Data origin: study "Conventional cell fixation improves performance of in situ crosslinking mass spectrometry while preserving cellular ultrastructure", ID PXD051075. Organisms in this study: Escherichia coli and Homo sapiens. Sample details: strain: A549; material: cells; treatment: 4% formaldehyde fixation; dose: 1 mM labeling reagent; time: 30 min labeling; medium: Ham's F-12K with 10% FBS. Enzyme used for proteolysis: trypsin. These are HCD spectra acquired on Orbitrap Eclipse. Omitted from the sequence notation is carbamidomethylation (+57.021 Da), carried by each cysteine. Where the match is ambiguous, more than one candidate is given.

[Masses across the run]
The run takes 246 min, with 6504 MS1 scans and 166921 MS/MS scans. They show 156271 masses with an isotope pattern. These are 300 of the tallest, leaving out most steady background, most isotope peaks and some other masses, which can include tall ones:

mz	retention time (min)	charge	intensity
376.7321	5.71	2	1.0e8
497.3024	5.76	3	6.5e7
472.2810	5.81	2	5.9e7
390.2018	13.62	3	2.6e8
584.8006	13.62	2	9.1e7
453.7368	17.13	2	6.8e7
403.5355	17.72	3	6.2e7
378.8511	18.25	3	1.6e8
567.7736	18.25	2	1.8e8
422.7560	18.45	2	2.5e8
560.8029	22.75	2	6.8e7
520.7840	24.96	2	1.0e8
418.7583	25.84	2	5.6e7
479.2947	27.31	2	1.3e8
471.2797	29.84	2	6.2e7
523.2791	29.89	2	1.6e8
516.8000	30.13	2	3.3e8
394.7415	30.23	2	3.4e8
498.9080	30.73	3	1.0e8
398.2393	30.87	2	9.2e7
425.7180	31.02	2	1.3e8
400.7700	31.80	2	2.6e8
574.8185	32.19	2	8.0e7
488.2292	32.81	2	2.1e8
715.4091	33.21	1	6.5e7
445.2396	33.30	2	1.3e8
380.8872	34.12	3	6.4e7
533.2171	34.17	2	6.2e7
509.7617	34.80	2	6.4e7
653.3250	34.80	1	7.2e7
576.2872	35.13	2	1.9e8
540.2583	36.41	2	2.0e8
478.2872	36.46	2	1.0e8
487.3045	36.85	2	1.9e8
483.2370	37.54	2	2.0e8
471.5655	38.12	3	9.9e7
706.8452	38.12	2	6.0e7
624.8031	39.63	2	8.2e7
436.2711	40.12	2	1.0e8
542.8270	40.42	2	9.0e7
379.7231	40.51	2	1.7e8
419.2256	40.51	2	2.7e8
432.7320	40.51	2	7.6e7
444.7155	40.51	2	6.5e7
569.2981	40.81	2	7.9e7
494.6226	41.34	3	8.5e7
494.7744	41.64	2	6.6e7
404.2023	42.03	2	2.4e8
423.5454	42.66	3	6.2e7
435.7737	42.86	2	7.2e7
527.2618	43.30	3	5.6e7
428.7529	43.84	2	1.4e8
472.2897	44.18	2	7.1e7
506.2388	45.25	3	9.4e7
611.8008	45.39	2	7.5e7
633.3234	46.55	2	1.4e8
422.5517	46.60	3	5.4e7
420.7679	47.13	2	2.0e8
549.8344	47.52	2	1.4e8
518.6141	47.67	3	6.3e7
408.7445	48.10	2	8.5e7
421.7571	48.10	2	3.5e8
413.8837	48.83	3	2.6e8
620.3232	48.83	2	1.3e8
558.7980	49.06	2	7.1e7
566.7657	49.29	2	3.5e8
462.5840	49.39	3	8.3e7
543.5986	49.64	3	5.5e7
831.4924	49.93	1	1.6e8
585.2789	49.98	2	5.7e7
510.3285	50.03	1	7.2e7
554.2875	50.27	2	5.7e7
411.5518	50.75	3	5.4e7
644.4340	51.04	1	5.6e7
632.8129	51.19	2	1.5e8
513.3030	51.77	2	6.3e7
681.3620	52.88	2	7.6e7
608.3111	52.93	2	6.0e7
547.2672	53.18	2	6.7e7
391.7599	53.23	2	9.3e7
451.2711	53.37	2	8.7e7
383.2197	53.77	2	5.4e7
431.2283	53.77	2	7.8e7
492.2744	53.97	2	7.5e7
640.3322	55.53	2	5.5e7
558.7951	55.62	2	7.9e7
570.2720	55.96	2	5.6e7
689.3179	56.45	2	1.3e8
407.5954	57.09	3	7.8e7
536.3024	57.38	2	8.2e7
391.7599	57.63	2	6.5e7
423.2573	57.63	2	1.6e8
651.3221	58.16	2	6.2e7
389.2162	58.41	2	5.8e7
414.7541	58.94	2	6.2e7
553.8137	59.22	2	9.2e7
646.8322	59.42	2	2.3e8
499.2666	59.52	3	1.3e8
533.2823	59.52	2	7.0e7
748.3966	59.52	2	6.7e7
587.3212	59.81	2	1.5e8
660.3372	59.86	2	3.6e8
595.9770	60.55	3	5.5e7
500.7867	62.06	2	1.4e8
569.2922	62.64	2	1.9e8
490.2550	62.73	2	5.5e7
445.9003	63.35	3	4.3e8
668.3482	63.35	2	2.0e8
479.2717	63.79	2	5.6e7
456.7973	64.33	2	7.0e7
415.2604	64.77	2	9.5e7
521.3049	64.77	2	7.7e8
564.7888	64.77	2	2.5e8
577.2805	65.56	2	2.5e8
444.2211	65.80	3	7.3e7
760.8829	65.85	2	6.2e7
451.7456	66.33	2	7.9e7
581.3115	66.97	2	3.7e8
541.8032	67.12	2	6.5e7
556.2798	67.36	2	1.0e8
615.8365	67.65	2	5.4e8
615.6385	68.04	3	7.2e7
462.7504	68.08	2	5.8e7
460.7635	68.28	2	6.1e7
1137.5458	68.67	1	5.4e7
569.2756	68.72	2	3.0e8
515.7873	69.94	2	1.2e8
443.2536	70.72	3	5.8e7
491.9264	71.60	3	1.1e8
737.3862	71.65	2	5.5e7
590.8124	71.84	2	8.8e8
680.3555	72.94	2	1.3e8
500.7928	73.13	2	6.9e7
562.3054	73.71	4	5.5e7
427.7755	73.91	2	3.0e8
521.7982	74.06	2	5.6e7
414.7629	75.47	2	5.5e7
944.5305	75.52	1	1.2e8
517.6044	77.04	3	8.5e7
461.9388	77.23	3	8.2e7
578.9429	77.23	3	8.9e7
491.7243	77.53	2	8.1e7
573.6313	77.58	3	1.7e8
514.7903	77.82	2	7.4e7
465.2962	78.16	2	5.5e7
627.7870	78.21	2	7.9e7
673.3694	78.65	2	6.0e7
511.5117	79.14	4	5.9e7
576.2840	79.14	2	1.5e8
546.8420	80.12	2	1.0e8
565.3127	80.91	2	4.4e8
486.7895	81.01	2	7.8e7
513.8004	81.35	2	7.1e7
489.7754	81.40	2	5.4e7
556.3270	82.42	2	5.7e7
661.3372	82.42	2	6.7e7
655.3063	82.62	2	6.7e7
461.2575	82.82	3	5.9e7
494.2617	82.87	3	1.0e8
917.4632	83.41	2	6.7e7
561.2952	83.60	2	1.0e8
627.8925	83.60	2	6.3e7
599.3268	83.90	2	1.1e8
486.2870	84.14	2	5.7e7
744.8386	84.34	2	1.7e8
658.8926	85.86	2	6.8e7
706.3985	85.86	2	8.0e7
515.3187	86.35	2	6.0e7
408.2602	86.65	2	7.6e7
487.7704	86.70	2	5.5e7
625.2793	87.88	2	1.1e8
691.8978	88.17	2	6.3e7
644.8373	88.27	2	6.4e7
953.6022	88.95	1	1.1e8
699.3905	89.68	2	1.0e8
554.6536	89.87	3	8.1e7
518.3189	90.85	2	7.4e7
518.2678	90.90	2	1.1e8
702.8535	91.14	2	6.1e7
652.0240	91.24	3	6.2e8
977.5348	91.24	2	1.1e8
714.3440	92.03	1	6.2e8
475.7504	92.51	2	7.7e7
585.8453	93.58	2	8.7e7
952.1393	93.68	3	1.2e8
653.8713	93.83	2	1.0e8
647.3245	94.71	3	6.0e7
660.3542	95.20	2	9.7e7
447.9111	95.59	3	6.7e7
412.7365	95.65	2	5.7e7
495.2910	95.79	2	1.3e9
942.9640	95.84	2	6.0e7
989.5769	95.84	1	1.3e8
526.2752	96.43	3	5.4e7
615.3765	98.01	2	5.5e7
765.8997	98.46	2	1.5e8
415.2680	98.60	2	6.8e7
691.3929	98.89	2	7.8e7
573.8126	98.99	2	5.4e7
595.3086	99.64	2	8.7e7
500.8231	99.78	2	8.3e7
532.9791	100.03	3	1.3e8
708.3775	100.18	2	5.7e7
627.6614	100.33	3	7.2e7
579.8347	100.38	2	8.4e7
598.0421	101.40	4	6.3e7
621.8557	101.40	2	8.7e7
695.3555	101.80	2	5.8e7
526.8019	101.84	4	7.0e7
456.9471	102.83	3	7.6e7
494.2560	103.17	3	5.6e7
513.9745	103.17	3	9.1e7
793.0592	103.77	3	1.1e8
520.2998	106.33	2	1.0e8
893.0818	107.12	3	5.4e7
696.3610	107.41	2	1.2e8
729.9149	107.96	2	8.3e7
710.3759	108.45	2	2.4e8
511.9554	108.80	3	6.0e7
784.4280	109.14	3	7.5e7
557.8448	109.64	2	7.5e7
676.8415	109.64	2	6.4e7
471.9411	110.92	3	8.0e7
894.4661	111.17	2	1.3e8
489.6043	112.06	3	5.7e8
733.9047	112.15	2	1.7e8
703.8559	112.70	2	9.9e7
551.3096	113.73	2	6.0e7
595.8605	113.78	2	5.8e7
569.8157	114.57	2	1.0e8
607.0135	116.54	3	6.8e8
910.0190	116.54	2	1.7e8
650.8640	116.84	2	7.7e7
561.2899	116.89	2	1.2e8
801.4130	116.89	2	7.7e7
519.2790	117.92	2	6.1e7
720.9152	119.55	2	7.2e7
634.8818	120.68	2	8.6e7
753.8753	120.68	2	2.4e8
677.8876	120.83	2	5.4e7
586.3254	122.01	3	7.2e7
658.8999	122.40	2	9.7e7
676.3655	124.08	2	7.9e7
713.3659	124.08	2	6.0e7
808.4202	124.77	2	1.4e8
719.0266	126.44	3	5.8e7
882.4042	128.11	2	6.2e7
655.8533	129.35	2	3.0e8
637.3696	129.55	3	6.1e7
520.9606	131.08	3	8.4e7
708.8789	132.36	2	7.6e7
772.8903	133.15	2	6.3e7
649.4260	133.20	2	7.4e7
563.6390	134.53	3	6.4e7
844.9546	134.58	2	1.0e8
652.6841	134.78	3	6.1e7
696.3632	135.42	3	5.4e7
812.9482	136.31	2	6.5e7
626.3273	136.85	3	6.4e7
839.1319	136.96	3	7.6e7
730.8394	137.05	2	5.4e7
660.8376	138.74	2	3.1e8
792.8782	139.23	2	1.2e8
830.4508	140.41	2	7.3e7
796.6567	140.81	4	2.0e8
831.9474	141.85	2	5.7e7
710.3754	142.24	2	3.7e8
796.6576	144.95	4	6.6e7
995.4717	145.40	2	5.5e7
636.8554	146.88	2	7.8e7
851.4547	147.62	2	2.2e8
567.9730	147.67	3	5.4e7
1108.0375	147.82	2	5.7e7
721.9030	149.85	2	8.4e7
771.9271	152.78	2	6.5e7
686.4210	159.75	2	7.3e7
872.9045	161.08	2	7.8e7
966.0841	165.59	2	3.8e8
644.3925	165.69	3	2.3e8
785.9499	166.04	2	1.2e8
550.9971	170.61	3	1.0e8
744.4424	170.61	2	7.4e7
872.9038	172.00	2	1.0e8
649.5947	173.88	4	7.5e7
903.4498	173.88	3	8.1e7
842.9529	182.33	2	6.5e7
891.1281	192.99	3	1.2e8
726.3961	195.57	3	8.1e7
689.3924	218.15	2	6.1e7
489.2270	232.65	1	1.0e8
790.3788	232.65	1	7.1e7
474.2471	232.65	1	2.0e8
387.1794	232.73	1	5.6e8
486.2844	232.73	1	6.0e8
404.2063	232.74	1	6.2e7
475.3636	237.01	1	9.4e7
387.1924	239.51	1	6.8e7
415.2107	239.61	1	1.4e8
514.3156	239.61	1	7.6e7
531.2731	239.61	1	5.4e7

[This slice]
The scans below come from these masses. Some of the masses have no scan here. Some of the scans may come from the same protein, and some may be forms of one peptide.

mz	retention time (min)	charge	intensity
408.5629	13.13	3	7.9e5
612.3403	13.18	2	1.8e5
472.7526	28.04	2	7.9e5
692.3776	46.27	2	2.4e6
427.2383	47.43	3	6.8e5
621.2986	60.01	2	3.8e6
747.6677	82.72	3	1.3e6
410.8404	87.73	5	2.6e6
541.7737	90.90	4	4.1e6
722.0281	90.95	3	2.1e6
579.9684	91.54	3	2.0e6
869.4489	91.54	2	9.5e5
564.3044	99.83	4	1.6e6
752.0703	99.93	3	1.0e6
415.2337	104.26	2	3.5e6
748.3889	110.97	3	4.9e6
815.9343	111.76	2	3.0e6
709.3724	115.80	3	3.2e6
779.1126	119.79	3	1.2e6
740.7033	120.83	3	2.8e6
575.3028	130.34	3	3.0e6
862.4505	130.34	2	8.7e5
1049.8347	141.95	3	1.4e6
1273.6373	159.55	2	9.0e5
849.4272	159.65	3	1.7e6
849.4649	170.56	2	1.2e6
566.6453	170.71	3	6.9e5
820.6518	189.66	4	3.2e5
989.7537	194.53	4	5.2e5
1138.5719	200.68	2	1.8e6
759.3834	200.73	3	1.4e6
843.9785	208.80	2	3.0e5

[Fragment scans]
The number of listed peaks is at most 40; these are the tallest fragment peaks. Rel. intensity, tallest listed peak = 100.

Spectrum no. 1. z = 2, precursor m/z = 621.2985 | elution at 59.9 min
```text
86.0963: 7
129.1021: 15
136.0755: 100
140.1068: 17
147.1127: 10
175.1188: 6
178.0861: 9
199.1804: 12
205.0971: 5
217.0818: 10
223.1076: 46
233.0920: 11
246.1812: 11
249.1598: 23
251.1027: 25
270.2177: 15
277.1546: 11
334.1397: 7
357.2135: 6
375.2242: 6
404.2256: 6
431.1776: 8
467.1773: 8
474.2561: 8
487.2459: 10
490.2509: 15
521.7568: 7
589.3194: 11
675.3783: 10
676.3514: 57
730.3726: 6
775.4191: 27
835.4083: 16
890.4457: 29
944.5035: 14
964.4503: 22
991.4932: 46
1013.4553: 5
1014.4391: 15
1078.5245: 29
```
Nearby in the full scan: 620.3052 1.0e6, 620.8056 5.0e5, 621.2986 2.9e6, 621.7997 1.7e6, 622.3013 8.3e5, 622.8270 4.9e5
Peak identities:
147.11: y1
246.18: y2
375.22: y3
490.25: y4
589.32: y5
676.35: y6
775.42: y7
890.45: y8
991.49: y9
1078.52: y10
251.10: b2
467.18: b4
129.10: y1-H2O
357.21: y3-H2O
487.25: y9-H2O 2+
233.09: b2-H2O
334.14: b3-H2O
223.11: a2
217.08: int(TD)
431.18: int(SVDE)
136.08: Imm-Y
Hits:
1. YSTDVSVDEVK, probability 0.99
Probable co-eluting peptide: YLECSALTQR [z=2] - y1 175.12, b2 277.15, y3 404.23, y6 675.38, y7 835.41, y8 964.45

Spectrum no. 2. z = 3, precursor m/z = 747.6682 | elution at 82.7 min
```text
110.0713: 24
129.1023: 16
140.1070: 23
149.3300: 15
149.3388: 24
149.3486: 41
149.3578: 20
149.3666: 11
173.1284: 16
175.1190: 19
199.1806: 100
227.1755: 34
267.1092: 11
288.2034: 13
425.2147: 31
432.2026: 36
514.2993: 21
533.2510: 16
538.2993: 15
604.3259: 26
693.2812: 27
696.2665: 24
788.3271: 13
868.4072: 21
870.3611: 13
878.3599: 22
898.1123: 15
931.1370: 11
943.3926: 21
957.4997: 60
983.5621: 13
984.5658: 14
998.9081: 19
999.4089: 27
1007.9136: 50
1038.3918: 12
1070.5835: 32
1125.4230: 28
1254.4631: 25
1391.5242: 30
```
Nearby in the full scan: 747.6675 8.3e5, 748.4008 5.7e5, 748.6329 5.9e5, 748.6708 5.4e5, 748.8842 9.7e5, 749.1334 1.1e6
Peak identities:
175.12: y1
432.20: y3
533.25: y4
693.28: y5
878.36: y7
1038.39: y8
1125.42: y9
1254.46: y10
1391.52: y11
696.27: y11 2+
788.33: y12 2+
943.39: y14 2+
1007.91: y15 2+
227.18: b2
998.91: y15-H2O 2+
999.41: y15-NH3 2+
199.18: a2
267.11: int(HE)
110.07: Imm-H
Hits:
1. LIEFYK(prop)HESCGQCTPCR, probability 0.90

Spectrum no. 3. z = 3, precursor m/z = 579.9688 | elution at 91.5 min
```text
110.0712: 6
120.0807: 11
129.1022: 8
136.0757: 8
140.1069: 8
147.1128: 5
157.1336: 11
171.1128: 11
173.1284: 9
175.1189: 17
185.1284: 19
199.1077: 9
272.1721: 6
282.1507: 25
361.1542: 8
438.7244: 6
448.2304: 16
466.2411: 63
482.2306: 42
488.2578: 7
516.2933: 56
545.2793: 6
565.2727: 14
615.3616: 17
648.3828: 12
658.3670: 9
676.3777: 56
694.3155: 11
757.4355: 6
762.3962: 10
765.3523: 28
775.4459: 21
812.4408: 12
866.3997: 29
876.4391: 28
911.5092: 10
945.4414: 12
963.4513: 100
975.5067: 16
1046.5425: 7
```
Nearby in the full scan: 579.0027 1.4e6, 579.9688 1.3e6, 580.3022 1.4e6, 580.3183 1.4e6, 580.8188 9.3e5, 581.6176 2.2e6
Peak identities:
175.12: y1
565.27: y4
694.32: y5
765.35: y6
866.40: y7
963.45: y8
482.23: y8 2+
466.24: b5
282.15: b6 2+
676.38: b7
775.45: b8
945.44: y8-H2O
448.23: b5-H2O
545.28: b6-H2O
658.37: b7-H2O
757.44: b8-H2O
648.38: a7
171.11: int(PT-CO)
199.11: int(PT)
110.07: Imm-H
120.08: Imm-F
Hits:
1. HGGTIPIVPTAEFQDR, probability 0.99

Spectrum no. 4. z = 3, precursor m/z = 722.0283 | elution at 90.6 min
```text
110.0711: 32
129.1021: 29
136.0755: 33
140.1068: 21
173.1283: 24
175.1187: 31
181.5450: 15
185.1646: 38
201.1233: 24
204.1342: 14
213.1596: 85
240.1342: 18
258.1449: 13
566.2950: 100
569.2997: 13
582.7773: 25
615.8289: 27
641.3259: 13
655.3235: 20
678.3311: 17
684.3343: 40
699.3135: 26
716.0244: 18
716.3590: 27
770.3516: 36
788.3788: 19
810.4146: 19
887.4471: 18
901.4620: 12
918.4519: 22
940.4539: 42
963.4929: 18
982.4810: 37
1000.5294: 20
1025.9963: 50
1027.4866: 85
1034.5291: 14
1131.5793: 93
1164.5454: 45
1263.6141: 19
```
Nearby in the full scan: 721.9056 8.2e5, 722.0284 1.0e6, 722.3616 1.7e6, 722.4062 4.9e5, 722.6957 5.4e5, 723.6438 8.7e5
Peak identities:
175.12: y1
699.31: y5
770.35: y6
940.45: y8
1027.49: y9
1164.55: y10
582.78: y10 2+
1263.61: y11
810.41: y14 2+
918.45: y16 2+
982.48: y18 2+
655.32: y18 3+
1026.00: y19 2+
684.33: y19 3+
201.12: b2
258.14: b3
788.38: b8
901.46: b9
1000.53: b10
569.30: b11 2+
641.33: b13 2+
240.13: b3-H2O
173.13: a2
716.02: precursor-H2O 3+
716.36: precursor-NH3 3+
185.16: int(IV-CO)
213.16: int(IV)
110.07: Imm-H
136.08: Imm-Y
Hits:
1. ISGASEKDIVHSGLAYTMER, probability 0.99

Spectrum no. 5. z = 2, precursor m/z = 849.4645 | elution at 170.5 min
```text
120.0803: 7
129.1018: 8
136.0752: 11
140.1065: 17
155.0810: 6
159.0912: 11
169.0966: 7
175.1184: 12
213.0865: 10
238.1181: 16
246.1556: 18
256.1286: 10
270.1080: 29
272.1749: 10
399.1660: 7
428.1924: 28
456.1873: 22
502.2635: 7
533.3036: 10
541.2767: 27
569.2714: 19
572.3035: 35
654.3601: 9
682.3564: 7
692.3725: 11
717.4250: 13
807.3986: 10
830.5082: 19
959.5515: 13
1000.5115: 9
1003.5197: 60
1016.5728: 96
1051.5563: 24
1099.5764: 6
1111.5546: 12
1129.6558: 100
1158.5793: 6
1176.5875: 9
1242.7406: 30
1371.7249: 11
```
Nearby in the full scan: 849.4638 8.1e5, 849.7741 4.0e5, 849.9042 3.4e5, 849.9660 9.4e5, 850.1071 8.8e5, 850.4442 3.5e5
Peak identities:
175.12: y1
533.30: y5
717.43: y6
830.51: y7
959.55: y8
1016.57: y9
1129.66: y10
1242.74: y11
155.08: b2
270.11: b3
456.19: b4
569.27: b5
682.36: b6
428.19: a4
541.28: a5
654.36: a6
213.09: int(PD)
399.17: int(PDW)
159.09: Imm-W
Hits:
1. GPDWILGEIK(prop)TSGLR, probability 0.90

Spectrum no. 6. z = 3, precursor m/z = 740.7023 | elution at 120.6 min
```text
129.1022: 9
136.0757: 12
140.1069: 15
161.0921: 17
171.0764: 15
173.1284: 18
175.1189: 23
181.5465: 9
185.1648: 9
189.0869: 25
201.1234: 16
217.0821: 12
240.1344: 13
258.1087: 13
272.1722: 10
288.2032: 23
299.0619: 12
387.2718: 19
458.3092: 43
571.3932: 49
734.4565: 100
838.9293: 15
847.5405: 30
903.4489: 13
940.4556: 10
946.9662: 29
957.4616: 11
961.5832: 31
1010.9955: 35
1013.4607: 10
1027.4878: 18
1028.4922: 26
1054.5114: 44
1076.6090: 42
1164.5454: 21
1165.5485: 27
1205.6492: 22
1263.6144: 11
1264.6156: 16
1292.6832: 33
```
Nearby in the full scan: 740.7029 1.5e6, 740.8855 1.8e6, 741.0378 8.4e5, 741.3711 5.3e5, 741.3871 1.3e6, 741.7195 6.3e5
Peak identities:
175.12: y1
940.46: y8
1027.49: y9
1164.55: y10
1263.61: y11
201.12: b2
240.13: b3-H2O
173.13: a2
136.08: Imm-Y
1165.55: y10 isotope
1264.62: y11 isotope
Hits:
1. ISGASEK(prop)DIVHSGLAYTMER, probability 0.35

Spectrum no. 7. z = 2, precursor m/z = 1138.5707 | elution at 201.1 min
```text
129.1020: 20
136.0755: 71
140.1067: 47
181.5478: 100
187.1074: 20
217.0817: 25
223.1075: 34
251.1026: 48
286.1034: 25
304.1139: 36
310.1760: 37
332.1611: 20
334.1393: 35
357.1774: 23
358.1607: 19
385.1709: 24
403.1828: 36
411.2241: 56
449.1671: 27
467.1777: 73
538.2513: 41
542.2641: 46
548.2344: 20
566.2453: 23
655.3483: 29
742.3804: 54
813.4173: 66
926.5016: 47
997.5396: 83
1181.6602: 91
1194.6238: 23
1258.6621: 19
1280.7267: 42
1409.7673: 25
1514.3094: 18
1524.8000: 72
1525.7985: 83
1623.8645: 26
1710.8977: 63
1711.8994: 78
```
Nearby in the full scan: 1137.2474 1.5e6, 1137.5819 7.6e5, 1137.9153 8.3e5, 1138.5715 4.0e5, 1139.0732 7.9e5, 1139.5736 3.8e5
Against scan 1, this peptide measures about 1034.54 Da heavier. The peaks in common include that scan's b2 and b4. Moved by the same mass: that scan's y1 to 1181.66 (y10 here), y2 to 1280.73 (y11 here), y3 to 1409.77 (y12 here), y4 to 1524.80 (y13 here), y5 to 1623.86 (y14 here).
Peak identities:
310.18: y2
411.22: y3
542.26: y4
655.35: y5
742.38: y6
813.42: y7
926.50: y8
997.54: y9
1181.66: y10
1280.73: y11
1409.77: y12
1524.80: y13
1623.86: y14
1710.90: y15
251.10: b2
467.18: b4
566.25: b5
129.10: y1-H2O
334.14: b3-H2O
449.17: b4-H2O
548.23: b5-H2O
223.11: a2
538.25: a5
187.11: int(VS)
217.08: int(TD)
286.10: int(STD-H2O)
304.11: int(STD)
332.16: int(SLM)
403.18: int(STDV)
136.08: Imm-Y
1525.80: y13 isotope
1711.90: y15 isotope
Hits:
1. YSTDVSVDEVK(prop)ALASLMTYK, probability 0.90

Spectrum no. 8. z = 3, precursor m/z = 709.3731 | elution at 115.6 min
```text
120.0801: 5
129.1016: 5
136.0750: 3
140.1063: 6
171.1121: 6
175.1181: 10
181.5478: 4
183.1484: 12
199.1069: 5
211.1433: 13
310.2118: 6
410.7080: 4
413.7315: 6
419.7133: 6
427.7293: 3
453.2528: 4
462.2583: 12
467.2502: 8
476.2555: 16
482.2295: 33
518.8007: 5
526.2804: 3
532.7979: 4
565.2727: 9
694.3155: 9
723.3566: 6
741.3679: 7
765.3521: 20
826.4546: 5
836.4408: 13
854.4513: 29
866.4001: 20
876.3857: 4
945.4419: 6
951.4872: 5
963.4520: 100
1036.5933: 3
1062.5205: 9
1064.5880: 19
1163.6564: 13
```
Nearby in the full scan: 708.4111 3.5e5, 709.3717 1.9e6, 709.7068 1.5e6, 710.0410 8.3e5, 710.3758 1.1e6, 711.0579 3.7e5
Compared with scan 3, this peptide measures about 388.21 Da heavier. Shared peaks include scan 3's y1, y4, y5, y6, y7, y8 and y8 2+. Shifted by that mass, divided by the ion's charge: that scan's b5 to 854.45 (b8 here), b6 2+ to 476.26 (b9 2+ here), b7 to 1064.59 (b10 here), b8 to 1163.66 (b11 here).
Peak identities:
175.12: y1
565.27: y4
694.32: y5
765.35: y6
866.40: y7
963.45: y8
482.23: y8 2+
1062.52: y9
526.28: b4
741.37: b7
854.45: b8
427.73: b8 2+
476.26: b9 2+
1064.59: b10
532.80: b10 2+
1163.66: b11
945.44: y8-H2O
723.36: b7-H2O
836.44: b8-H2O
467.25: b9-H2O 2+
826.45: a8
1036.59: a10
171.11: int(PT-CO)
183.15: int(IP-CO)
199.11: int(PT)
211.14: int(IP)
310.21: int(PIV)
120.08: Imm-F
Hits:
1. FGK(prop)HGGTIPIVPTAEFQDR, probability 0.85

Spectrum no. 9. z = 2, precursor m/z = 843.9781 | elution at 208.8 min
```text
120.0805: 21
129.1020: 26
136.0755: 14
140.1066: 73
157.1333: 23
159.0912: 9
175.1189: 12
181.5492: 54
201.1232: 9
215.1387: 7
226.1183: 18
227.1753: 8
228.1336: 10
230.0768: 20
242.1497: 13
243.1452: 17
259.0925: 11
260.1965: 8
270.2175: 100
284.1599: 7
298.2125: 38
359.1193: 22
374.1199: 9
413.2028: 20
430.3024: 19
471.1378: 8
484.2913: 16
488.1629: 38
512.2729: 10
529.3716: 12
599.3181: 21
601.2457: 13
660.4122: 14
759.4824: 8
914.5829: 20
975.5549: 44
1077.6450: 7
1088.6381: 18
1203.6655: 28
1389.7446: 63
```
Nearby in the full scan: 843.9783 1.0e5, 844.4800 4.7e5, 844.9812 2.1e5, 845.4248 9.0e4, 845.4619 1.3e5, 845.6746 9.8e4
Peak identities:
260.20: y2
430.30: y4
529.37: y5
660.41: y6
759.48: y7
975.55: y9
1088.64: y10
1203.67: y11
1389.74: y12
298.21: b2
484.29: b3
599.32: b4
129.10: y1-H2O
157.13: a1
270.22: a2
201.12: int(IS)
227.18: int(LL)
159.09: Imm-W
Hits:
1. K(prop)LWDISEVMVGLLK, probability 0.90

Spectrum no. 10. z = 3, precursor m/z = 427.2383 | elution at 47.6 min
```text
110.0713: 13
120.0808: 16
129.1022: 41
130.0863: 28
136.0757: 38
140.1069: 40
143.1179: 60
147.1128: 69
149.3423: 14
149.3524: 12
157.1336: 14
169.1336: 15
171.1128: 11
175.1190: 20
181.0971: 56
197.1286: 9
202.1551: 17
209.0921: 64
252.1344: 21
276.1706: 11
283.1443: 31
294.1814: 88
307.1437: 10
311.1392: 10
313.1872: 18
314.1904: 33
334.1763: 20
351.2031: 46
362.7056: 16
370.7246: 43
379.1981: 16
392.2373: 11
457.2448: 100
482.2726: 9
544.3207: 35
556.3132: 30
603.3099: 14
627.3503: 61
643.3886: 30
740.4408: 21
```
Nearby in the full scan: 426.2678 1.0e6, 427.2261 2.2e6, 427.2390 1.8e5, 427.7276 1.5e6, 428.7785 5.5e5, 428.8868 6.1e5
Peak identities:
175.12: y1
276.17: y2
603.31: y5
110.07: Imm-H
Hits:
1. LHK(prop)EIPETTR, probability 0.35
2. TISAYKTPRDK, probability 0.10
Another sequence also explains some of the peaks.

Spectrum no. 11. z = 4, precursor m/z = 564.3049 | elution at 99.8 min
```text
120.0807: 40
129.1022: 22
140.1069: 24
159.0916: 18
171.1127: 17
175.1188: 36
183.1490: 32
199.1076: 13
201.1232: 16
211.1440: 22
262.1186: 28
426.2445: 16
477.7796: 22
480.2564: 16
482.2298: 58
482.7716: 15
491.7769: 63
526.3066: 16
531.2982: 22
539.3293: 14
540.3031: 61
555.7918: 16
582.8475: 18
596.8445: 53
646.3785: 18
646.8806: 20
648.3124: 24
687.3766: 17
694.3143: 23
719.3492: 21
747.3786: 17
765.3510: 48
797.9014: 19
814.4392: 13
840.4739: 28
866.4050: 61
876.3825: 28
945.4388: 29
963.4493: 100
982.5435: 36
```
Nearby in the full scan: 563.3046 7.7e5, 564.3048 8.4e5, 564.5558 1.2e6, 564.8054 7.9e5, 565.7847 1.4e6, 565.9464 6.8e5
Peak identities:
175.12: y1
694.31: y5
765.35: y6
866.41: y7
963.45: y8
482.23: y8 2+
982.54: b9
491.78: b9 2+
540.30: b10 2+
596.84: b11 2+
646.38: b12 2+
945.44: y8-H2O
482.77: b9-H2O 2+
531.30: b10-H2O 2+
171.11: int(PT-CO)
183.15: int(IP-CO)
199.11: int(PT)
211.14: int(IP)
120.08: Imm-F
646.88: b12 2+ isotope
Hits:
1. KFGK(prop)HGGTIPIVPTAEFQDR, probability 0.35

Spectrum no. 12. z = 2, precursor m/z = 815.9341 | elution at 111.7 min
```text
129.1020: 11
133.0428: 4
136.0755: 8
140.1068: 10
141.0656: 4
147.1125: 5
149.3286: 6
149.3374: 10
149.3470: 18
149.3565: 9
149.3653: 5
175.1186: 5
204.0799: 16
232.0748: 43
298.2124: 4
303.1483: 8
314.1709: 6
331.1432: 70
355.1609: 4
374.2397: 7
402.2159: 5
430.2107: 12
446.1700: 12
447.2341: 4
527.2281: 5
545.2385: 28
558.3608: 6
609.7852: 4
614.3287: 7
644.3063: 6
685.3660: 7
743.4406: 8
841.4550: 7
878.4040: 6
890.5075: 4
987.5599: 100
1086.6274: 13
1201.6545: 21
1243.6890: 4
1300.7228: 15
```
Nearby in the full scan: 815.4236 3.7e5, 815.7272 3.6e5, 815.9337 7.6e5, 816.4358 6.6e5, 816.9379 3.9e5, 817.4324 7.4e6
Peak identities:
147.11: y1
374.24: y4
558.36: y5
743.44: y8
890.51: y9
987.56: y10
1086.63: y11
1201.65: y12
1300.72: y13
232.07: b2
331.14: b3
430.21: b4
545.24: b5
644.31: b6
129.10: y1-H2O
527.23: b5-H2O
133.04: a1
204.08: a2
303.15: a3
402.22: a4
314.17: int(VVD)
614.33: int(PFGGAK(prop))
Hits:
1. CAVVDVPFGGAK(prop)AGVK, probability 0.90

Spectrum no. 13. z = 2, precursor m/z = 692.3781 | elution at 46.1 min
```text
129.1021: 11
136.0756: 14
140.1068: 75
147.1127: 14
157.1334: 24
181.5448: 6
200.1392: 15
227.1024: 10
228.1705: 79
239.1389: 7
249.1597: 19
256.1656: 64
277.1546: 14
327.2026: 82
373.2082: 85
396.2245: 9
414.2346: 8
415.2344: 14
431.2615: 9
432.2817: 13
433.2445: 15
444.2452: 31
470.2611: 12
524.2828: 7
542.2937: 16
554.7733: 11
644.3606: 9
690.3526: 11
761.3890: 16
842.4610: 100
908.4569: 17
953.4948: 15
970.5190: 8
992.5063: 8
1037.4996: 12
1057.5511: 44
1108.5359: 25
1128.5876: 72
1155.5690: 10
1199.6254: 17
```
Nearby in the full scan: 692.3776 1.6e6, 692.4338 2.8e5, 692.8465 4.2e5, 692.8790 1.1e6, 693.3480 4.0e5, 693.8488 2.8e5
Peak identities:
147.11: y1
373.21: y3
444.25: y4
644.36: y6
842.46: y8
970.52: y9
1057.55: y10
1128.59: y11
1199.63: y12
256.17: b2
327.20: b3
414.23: b4
542.29: b5
129.10: y1-H2O
953.49: y9-NH3
239.14: b2-NH3
396.22: b4-H2O
524.28: b5-H2O
157.13: a1
228.17: a2
227.10: int(PE)
470.26: int(PTSLA)
Hits:
1. K(prop)AASQPTSLAPEK, probability 0.90

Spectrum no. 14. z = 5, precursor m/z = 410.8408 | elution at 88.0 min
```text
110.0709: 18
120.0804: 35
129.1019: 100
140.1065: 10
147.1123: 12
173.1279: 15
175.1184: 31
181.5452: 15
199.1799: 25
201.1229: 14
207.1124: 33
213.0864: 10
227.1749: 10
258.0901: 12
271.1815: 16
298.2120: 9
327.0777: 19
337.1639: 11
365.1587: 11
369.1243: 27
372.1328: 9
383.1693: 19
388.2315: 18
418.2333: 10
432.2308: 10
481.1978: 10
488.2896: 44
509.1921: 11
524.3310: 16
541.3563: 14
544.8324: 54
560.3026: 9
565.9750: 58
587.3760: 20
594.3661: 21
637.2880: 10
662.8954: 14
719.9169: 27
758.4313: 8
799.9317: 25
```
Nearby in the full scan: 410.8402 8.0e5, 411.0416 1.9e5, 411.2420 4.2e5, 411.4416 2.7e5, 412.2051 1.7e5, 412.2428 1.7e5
Peak identities:
175.12: y1
541.36: y4
271.18: y4 2+
388.23: y6 2+
488.29: y8 2+
544.83: y9 2+
594.37: y10 2+
662.90: y11 2+
719.92: y12 2+
799.93: y13 2+
565.98: y14 3+
227.17: b2
432.23: b7 2+
524.33: y4-NH3
758.43: y6-NH3
199.18: a2
173.13: int(LS-CO)
201.12: int(LS)
258.09: int(PC)
372.13: int(PCN)
509.19: int(PCNH)
110.07: Imm-H
120.08: Imm-F
Hits:
1. IIKPCNHVLSLSFPIRR, probability 0.99

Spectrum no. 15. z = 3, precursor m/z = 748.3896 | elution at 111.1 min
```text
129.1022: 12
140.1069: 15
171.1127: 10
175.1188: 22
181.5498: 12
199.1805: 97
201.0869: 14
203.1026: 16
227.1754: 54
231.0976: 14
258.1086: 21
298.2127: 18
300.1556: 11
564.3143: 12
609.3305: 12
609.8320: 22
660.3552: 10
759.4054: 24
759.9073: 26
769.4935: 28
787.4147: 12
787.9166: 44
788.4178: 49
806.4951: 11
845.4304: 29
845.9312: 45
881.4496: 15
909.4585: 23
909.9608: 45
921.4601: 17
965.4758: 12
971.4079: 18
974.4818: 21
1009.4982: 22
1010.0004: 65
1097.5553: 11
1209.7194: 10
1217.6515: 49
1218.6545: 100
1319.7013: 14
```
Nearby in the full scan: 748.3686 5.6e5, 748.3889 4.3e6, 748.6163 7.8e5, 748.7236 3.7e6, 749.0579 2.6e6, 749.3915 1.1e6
Peak identities: no ion series assigned
Hits: no confident match

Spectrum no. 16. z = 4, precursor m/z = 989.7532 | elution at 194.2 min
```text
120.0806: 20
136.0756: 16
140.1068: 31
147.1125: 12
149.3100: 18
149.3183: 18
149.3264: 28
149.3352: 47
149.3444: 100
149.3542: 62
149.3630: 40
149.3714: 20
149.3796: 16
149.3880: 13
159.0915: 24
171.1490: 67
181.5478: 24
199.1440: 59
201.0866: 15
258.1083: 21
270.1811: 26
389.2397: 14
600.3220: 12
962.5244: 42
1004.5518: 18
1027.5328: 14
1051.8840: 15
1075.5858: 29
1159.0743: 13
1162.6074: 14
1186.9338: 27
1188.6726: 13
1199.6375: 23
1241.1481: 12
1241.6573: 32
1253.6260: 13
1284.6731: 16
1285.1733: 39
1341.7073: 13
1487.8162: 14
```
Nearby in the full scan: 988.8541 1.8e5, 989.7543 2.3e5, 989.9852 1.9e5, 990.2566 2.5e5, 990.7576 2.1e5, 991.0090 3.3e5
Peak identities:
147.11: y1
389.24: y3
1004.55: y8
1075.59: y9
1188.67: y10
1487.82: y13
1241.15: y21 2+
1284.67: y22 2+
1027.53: y27 3+
199.14: b2
270.18: b3
171.15: a2
258.11: int(AEG)
120.08: Imm-F
136.08: Imm-Y
1241.66: y21 2+ isotope
1285.17: y22 2+ isotope
Hits:
1. VVAEGFDSAN(deam)GINISPDDKYIYVADILAHEIHVLEK, probability 0.45
2. VVAEGFDSANGIN(deam)ISPDDKYIYVADILAHEIHVLEK, probability 0.10
The site of the modification is ambiguous.

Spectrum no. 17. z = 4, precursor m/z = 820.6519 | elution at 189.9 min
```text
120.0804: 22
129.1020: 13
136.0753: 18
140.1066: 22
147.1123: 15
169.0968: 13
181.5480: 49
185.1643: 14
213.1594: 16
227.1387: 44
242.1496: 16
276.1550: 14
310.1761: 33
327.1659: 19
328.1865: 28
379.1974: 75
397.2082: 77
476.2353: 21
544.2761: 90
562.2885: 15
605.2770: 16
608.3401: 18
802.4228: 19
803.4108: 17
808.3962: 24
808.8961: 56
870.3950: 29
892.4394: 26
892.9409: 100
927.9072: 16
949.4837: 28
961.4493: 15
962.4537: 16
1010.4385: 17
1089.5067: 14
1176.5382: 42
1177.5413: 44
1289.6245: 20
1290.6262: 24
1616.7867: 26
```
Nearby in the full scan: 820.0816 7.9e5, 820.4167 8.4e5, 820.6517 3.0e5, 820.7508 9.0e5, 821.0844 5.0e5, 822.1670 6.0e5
Peak identities:
147.11: y1
544.28: y5
870.40: y16 2+
927.91: y17 2+
213.16: b2
129.10: y1-H2O
185.16: a2
Hits:
1. VLELDTLVDNLSIDPSSGDIWVGCHPN(deam)GQK, probability 0.50
2. VLELDTLVDNLSIDPSSGDIWVGCHPNGQ(deam)K, probability 0.10
The site of the modification is ambiguous.

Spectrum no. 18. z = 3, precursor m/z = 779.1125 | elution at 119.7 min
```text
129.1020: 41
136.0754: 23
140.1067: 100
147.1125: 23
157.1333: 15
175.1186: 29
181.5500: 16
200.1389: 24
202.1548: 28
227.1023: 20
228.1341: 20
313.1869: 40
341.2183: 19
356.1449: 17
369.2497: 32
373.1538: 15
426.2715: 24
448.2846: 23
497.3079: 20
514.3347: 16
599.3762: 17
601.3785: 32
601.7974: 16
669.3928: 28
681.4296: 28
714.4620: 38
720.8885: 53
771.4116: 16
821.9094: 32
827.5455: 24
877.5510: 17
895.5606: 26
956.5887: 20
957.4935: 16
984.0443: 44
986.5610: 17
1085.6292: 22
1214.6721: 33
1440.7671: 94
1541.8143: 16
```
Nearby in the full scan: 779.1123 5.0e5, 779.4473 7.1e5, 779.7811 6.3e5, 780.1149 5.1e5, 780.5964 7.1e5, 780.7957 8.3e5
Peak identities:
147.11: y1
669.39: y6
1214.67: y11
313.19: b2
426.27: b3
129.10: y1-H2O
157.13: a1
136.08: Imm-Y
Hits:
1. K(prop)QLVKPEQ(deam)LPIYTAPPLQSK, probability 0.40

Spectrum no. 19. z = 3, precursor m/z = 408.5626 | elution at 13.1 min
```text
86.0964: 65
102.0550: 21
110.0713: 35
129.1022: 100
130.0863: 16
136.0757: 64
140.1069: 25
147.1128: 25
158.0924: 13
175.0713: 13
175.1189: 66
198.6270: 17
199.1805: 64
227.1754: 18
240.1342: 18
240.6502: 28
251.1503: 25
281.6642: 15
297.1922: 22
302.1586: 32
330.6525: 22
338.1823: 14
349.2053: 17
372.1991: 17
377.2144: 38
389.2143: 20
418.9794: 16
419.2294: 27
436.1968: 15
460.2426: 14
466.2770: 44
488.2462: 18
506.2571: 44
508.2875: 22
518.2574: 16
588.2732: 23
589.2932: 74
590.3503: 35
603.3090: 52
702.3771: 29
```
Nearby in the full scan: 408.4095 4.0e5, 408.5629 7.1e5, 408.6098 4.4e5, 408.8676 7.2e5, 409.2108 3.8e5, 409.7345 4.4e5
Peak identities:
175.12: y1
377.21: y3
506.26: y4
603.31: y5
302.16: y5 2+
251.15: b2
508.29: b4
158.09: y1-NH3
488.25: y4-H2O
86.10: Imm-L/I
102.06: Imm-E
110.07: Imm-H
Hits:
1. LHKEIPETTR, probability 0.99

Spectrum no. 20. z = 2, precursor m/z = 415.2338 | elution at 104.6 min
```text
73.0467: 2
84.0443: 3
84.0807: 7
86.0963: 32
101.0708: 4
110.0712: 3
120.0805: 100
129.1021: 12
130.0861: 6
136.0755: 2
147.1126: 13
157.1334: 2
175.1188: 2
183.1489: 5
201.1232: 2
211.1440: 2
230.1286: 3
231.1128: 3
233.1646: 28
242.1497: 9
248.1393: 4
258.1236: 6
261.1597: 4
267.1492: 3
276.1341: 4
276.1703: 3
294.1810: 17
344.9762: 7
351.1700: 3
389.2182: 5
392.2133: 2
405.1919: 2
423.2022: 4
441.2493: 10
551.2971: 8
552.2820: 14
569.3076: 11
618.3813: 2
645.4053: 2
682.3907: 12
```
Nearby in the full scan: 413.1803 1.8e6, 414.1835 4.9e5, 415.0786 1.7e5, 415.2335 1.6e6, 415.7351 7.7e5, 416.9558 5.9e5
Peak identities:
147.11: y1
294.18: y2
441.25: y3
569.31: y5
682.39: y6
261.16: b2
389.22: b4
129.10: y1-H2O
130.09: y1-NH3
276.17: y2-H2O
552.28: y5-NH3
233.16: a2
242.15: int(IAG)
276.13: int(AGF)
423.20: int(AGFF)
84.08: Imm-K-NH3
86.10: Imm-L/I
120.08: Imm-F
Hits:
1. FIAGFFK, probability 0.99

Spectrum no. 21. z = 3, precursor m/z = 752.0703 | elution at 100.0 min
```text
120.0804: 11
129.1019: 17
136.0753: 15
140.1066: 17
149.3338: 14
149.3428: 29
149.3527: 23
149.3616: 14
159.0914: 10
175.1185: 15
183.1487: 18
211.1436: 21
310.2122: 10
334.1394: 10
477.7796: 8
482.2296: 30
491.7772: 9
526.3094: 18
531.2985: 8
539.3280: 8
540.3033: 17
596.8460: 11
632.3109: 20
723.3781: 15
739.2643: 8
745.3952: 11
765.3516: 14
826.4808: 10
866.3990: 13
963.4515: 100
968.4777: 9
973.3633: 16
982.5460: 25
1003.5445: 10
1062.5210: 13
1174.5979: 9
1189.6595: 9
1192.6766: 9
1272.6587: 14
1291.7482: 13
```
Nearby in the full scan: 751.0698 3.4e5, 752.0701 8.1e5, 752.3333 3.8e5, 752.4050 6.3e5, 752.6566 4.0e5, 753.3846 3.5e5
Peak identities:
175.12: y1
765.35: y6
866.40: y7
963.45: y8
482.23: y8 2+
1062.52: y9
1272.66: y11
982.55: b9
491.78: b9 2+
540.30: b10 2+
1192.68: b11
596.85: b11 2+
1291.75: b12
531.30: b10-H2O 2+
183.15: int(IP-CO)
211.14: int(IP)
310.21: int(PIV)
120.08: Imm-F
Hits:
1. KFGK(prop)HGGTIPIVPTAEFQDR, probability 0.35

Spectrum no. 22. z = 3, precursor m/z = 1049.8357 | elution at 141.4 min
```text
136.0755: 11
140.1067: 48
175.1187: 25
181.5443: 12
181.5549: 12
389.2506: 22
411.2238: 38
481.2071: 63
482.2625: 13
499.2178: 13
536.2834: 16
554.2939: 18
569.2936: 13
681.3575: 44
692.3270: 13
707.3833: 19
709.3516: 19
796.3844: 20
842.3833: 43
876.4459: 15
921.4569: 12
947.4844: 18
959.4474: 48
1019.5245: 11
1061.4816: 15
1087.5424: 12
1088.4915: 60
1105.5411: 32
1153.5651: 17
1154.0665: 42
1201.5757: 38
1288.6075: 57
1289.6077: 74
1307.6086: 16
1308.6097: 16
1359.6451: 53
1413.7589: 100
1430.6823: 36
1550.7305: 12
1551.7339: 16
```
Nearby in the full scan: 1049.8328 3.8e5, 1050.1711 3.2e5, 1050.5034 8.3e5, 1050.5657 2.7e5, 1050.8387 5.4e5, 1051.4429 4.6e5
Peak identities:
175.12: y1
389.25: y3
681.36: y5
796.38: y6
959.45: y7
1088.49: y8
1201.58: y9
1288.61: y10
1359.65: y11
1430.68: y12
1153.57: y20 2+
554.29: b7
842.38: b9
1307.61: b14
536.28: b7-H2O
1289.61: b14-H2O
411.22: int(PEK(prop))
482.26: int(PEK(prop)A)
136.08: Imm-Y
1154.07: y20 2+ isotope
1308.61: b14 isotope
Hits:
1. AGGGPTLQCPPPSSPEK(prop)AASLEYDYETIR, probability 0.40

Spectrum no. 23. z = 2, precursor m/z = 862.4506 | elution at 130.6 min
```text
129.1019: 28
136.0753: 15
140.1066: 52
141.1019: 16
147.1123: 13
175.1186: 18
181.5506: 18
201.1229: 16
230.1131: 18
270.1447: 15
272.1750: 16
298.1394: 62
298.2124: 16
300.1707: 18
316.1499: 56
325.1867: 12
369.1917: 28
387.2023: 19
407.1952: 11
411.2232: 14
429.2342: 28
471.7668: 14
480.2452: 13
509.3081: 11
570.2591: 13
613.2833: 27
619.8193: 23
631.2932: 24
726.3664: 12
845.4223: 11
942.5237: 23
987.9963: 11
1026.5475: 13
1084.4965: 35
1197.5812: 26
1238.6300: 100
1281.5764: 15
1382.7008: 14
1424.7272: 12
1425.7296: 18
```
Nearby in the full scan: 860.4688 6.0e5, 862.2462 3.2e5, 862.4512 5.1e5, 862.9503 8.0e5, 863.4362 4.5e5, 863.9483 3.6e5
Peak identities:
175.12: y1
1026.55: y8
1238.63: y10
619.82: y10 2+
1424.73: y12
300.17: b2
387.20: b3
369.19: b3-H2O
272.18: a2
1425.73: y12 isotope
Hits:
1. LWSVPDCNLLHTLR, probability 0.90

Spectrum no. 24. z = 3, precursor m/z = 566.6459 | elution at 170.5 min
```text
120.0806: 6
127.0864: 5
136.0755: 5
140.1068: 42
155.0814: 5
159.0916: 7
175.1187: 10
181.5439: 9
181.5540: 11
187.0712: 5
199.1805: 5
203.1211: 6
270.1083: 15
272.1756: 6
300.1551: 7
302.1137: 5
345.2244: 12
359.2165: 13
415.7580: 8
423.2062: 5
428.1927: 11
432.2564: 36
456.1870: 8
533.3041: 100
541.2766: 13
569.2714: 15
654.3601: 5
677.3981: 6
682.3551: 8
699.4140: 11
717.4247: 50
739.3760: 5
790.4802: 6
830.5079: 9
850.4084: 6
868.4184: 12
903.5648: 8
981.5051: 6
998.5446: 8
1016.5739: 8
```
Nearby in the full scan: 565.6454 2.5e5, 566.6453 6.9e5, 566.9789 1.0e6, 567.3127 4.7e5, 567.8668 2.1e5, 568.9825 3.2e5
Same neutral mass as scan 5, at another charge and at about the same time. Recurring here: that scan's b4, b5, b6, y1, y5, y6, y7 and y9.
Peak identities:
175.12: y1
345.22: y3
432.26: y4
533.30: y5
717.42: y6
359.22: y6 2+
830.51: y7
415.76: y7 2+
1016.57: y9
155.08: b2
270.11: b3
456.19: b4
569.27: b5
682.36: b6
739.38: b7
868.42: b8
981.51: b9
699.41: y6-H2O
850.41: b8-H2O
127.09: a2
428.19: a4
541.28: a5
654.36: a6
187.07: int(GE)
300.16: int(LGE)
302.11: int(DW)
159.09: Imm-W
Hits:
1. GPDWILGEIK(prop)TSGLR, probability 0.90

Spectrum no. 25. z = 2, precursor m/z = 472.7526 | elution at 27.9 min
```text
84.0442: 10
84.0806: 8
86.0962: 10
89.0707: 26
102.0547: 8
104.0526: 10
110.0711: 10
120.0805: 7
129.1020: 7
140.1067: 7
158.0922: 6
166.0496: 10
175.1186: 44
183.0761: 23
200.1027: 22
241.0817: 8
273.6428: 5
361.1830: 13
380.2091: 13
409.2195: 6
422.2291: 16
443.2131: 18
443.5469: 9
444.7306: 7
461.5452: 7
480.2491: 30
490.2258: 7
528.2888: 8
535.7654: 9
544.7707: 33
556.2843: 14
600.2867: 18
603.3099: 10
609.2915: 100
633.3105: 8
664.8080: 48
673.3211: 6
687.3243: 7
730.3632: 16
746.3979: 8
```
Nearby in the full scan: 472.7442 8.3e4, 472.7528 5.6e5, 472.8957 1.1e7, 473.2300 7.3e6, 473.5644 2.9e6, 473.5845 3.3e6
Peak identities:
175.12: y1
746.40: y6
422.23: y7 2+
600.29: b5
158.09: y1-NH3
86.10: Imm-L/I
Hits:
1. TPCK(prop)GGIR, probability 0.75

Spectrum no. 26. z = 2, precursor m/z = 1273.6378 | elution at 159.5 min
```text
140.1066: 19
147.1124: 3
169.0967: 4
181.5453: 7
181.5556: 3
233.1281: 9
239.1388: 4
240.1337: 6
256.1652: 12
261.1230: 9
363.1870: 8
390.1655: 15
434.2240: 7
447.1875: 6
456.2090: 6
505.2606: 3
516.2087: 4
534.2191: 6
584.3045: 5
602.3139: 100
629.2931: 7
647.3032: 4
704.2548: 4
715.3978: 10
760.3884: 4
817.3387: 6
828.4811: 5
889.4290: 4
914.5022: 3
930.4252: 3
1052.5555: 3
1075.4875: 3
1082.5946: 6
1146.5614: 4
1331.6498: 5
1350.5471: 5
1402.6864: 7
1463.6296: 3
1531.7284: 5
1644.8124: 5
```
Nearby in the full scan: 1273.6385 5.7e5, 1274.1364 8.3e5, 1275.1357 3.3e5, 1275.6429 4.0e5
Peak identities:
147.11: y1
363.19: y3
434.22: y4
505.26: y5
602.31: y6
715.40: y7
828.48: y8
1331.65: y12
1402.69: y13
1531.73: y14
1644.81: y15
256.17: b2
584.30: y6-H2O
239.14: b2-NH3
169.10: int(PA)
233.13: int(PY-CO)
240.13: int(PAA)
261.12: int(PY)
390.17: int(PYE)
447.19: int(PYEG)
456.21: int(PAASE)
534.22: int(PYEGS)
647.30: int(PYEGSI)
Hits:
1. AK(prop)PYEGSILEADCDILIPAASEK, probability 0.90

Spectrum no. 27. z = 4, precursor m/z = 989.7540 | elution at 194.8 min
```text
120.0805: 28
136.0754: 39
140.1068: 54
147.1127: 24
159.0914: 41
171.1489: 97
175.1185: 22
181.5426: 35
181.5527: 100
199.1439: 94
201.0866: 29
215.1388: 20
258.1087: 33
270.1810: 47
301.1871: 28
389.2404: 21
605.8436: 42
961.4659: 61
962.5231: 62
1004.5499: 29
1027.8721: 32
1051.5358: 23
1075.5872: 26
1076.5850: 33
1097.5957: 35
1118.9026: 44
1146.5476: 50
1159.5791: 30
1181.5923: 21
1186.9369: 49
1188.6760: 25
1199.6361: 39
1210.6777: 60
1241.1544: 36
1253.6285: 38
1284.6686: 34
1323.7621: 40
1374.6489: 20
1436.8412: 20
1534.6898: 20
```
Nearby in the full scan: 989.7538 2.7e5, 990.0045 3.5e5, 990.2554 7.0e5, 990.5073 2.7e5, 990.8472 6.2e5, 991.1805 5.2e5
Peak identities:
147.11: y1
389.24: y3
1004.55: y8
1075.59: y9
1188.68: y10
1241.15: y21 2+
1284.67: y22 2+
199.14: b2
270.18: b3
171.15: a2
258.11: int(AEG)
120.08: Imm-F
136.08: Imm-Y
1076.59: y9 isotope
Hits:
1. VVAEGFDSAN(deam)GINISPDDKYIYVADILAHEIHVLEK, probability 0.65
2. VVAEGFDSANGIN(deam)ISPDDKYIYVADILAHEIHVLEK, probability 0.10
The site of the modification is ambiguous.

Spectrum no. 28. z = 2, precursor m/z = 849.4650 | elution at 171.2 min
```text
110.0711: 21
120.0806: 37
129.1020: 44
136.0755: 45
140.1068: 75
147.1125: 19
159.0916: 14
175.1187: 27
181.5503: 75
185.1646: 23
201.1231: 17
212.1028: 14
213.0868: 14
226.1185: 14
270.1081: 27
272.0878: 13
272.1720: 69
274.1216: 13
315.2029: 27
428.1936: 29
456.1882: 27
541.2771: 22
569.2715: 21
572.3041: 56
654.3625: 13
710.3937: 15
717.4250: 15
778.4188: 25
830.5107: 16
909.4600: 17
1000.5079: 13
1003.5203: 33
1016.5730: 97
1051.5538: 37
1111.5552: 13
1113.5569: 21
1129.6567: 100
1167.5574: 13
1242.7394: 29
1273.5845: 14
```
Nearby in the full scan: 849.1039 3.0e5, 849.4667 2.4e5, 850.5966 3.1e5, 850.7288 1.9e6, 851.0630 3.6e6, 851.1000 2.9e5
Same neutral mass as scan 24, at another charge. Shared peaks include that scan's b3, b4, b5, y1, y6, y7 and y9.
Peak identities:
175.12: y1
717.43: y6
830.51: y7
1016.57: y9
1129.66: y10
1242.74: y11
270.11: b3
456.19: b4
569.27: b5
428.19: a4
541.28: a5
159.09: Imm-W
Hits:
1. GPDWILGEIK(prop)TSGLR, probability 0.80

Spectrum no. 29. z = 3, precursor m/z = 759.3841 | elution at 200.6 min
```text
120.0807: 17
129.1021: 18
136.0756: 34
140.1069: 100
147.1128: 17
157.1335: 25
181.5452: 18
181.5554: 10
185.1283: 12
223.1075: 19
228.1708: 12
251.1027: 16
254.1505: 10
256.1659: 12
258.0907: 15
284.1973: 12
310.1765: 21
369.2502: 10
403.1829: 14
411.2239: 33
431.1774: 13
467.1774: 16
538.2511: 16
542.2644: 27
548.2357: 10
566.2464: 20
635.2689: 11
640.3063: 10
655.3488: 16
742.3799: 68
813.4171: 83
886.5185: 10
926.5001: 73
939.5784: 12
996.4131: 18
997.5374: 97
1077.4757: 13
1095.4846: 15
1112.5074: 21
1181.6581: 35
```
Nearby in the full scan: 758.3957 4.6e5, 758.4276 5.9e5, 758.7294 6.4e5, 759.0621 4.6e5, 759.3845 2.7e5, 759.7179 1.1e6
The same neutral mass as scan 7, in a different charge state. The peaks in common include scan 7's y3, y4, y5, y6, y7, y8, y9 and y10.
Peak identities:
147.11: y1
310.18: y2
411.22: y3
542.26: y4
655.35: y5
742.38: y6
813.42: y7
926.50: y8
997.54: y9
1181.66: y10
251.10: b2
467.18: b4
566.25: b5
996.41: b9
1095.48: b10
640.31: b11 2+
129.10: y1-H2O
548.24: b5-H2O
635.27: b6-H2O
1077.48: b10-H2O
223.11: a2
538.25: a5
157.13: int(AL-CO)
185.13: int(AL)
228.17: int(K(prop)A-CO)
256.17: int(K(prop)A)
284.20: int(VK(prop))
369.25: int(K(prop)AL)
403.18: int(STDV)
431.18: int(SVDE)
136.08: Imm-Y
Hits:
1. YSTDVSVDEVK(prop)ALASLMTYK, probability 0.90

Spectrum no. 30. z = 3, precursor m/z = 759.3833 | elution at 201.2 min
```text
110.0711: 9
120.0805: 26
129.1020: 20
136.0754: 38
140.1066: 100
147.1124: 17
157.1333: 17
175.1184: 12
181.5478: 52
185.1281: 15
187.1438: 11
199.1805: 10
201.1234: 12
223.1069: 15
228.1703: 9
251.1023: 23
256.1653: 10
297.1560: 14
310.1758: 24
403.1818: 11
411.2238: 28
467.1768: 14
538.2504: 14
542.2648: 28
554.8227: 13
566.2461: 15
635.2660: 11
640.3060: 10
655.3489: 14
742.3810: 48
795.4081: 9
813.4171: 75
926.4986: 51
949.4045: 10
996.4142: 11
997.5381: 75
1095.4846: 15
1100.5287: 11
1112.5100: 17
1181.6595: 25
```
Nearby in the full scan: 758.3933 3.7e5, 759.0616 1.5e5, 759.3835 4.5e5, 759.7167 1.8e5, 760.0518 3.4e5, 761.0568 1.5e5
The same neutral mass as scan 7, in a different charge state and at about the same time. The peaks in common include that scan's y3, y4, y5, y6, y7, y8, y9 and y10.
Peak identities:
147.11: y1
310.18: y2
411.22: y3
542.26: y4
655.35: y5
742.38: y6
813.42: y7
926.50: y8
997.54: y9
1181.66: y10
251.10: b2
467.18: b4
566.25: b5
996.41: b9
1095.48: b10
640.31: b11 2+
129.10: y1-H2O
795.41: y7-H2O
635.27: b6-H2O
223.11: a2
538.25: a5
157.13: int(AL-CO)
185.13: int(AL)
201.12: int(SL)
228.17: int(K(prop)A-CO)
256.17: int(K(prop)A)
403.18: int(STDV)
136.08: Imm-Y
Hits:
1. YSTDVSVDEVK(prop)ALASLMTYK, probability 0.90

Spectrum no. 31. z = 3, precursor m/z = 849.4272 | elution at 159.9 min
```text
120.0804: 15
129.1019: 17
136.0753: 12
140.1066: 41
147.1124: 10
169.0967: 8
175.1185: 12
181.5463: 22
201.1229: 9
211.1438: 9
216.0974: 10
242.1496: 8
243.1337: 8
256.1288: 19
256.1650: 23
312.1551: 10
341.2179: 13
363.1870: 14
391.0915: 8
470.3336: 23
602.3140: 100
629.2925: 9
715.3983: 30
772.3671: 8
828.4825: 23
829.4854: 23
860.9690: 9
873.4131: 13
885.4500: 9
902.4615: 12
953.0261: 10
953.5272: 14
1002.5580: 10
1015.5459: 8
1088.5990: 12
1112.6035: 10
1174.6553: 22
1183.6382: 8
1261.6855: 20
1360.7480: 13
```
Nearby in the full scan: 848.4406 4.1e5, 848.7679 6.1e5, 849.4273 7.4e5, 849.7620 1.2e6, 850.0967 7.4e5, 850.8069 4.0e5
Peak identities:
147.11: y1
363.19: y3
602.31: y6
715.40: y7
828.48: y8
256.17: b2
902.46: b8
1015.55: b9
129.10: y1-H2O
391.09: int(DCD)
136.08: Imm-Y
829.49: y8 isotope
Hits:
1. AK(prop)PYEGSILEADCDILIPAASEK, probability 0.40

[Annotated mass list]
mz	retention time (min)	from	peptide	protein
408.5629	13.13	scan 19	LHKEIPETTR	PRPF4
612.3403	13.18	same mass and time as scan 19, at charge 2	LHKEIPETTR	PRPF4
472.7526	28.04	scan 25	TPCK(prop)GGIR (uncertain)	GLUD1 (or a close relative), if the peptide is right
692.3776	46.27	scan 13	K(prop)AASQPTSLAPEK	MBOAT7
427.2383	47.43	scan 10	LHK(prop)EIPETTR (only a guess)	PRPF4, if the peptide is right
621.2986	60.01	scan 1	YSTDVSVDEVK	GLUD1 (or a close relative)
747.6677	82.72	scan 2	LIEFYK(prop)HESCGQCTPCR	NDUFV1
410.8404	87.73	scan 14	IIKPCNHVLSLSFPIRR	GLUD1 (or a close relative)
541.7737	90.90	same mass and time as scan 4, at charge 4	ISGASEKDIVHSGLAYTMER	GLUD1
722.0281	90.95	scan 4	ISGASEKDIVHSGLAYTMER	GLUD1
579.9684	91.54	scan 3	HGGTIPIVPTAEFQDR	GLUD1
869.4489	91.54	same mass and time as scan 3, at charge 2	HGGTIPIVPTAEFQDR	GLUD1
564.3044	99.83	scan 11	KFGK(prop)HGGTIPIVPTAEFQDR (only a guess)	GLUD1, if the peptide is right
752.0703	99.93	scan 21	KFGK(prop)HGGTIPIVPTAEFQDR (only a guess)	GLUD1, if the peptide is right
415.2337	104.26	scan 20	FIAGFFK	sppA
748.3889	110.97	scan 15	unknown	-
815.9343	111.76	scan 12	CAVVDVPFGGAK(prop)AGVK	GLUD1 (or a close relative)
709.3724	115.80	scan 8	FGK(prop)HGGTIPIVPTAEFQDR	GLUD1
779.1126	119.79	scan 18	K(prop)QLVKPEQ(deam)LPIYTAPPLQSK (only a guess)	APOOL, if the peptide is right
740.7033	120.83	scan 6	ISGASEK(prop)DIVHSGLAYTMER (only a guess)	GLUD1, if the peptide is right
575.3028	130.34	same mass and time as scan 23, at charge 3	LWSVPDCNLLHTLR	PRPF4
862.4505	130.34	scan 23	LWSVPDCNLLHTLR	PRPF4
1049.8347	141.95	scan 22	AGGGPTLQCPPPSSPEK(prop)AASLEYDYETIR (only a guess)	MBOAT7, if the peptide is right
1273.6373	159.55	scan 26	AK(prop)PYEGSILEADCDILIPAASEK	GLUD1
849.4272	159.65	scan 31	AK(prop)PYEGSILEADCDILIPAASEK (only a guess)	GLUD1, if the peptide is right
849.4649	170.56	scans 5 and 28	GPDWILGEIK(prop)TSGLR	NDUFV1
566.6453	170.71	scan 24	GPDWILGEIK(prop)TSGLR	NDUFV1
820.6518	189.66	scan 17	VLELDTLVDNLSIDPSSGDIWVGCHPN(deam)GQK (uncertain)	PON2, if the peptide is right
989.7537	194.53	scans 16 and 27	VVAEGFDSAN(deam)GINISPDDKYIYVADILAHEIHVLEK (uncertain)	PON2, if the peptide is right
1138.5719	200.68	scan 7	YSTDVSVDEVK(prop)ALASLMTYK	GLUD1 (or a close relative)
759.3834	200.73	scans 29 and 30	YSTDVSVDEVK(prop)ALASLMTYK	GLUD1 (or a close relative)
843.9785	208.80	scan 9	K(prop)LWDISEVMVGLLK	RDH14

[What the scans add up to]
- Scans 1, 3, 4, 7, 8, 12, 14, 26, 29 and 30: 8 peptides of Glutamate dehydrogenase 1, mitochondrial (GLUD1, P00367). These scans cover residues 108-124, 152-187, 364-386 and 478-516 of its 558 residues. 4 of the peptides could also come from a close relative. Scans 6, 11, 21, 25 and 31 may belong here too.
- Scans 2, 5 and 24: 2 peptides of NADH dehydrogenase [ubiquinone] flavoprotein 1, mitochondrial (NDUFV1, P49821). These scans cover residues 72-86 and 370-386 of its 464 residues. Scan 28 may belong here too.
- Scans 19 and 23: 2 peptides of U4/U6 small nuclear ribonucleoprotein Prp4 (PRPF4, O43172). These scans cover residues 198-207 and 257-270 of its 522 residues. Scan 10 may belong here too.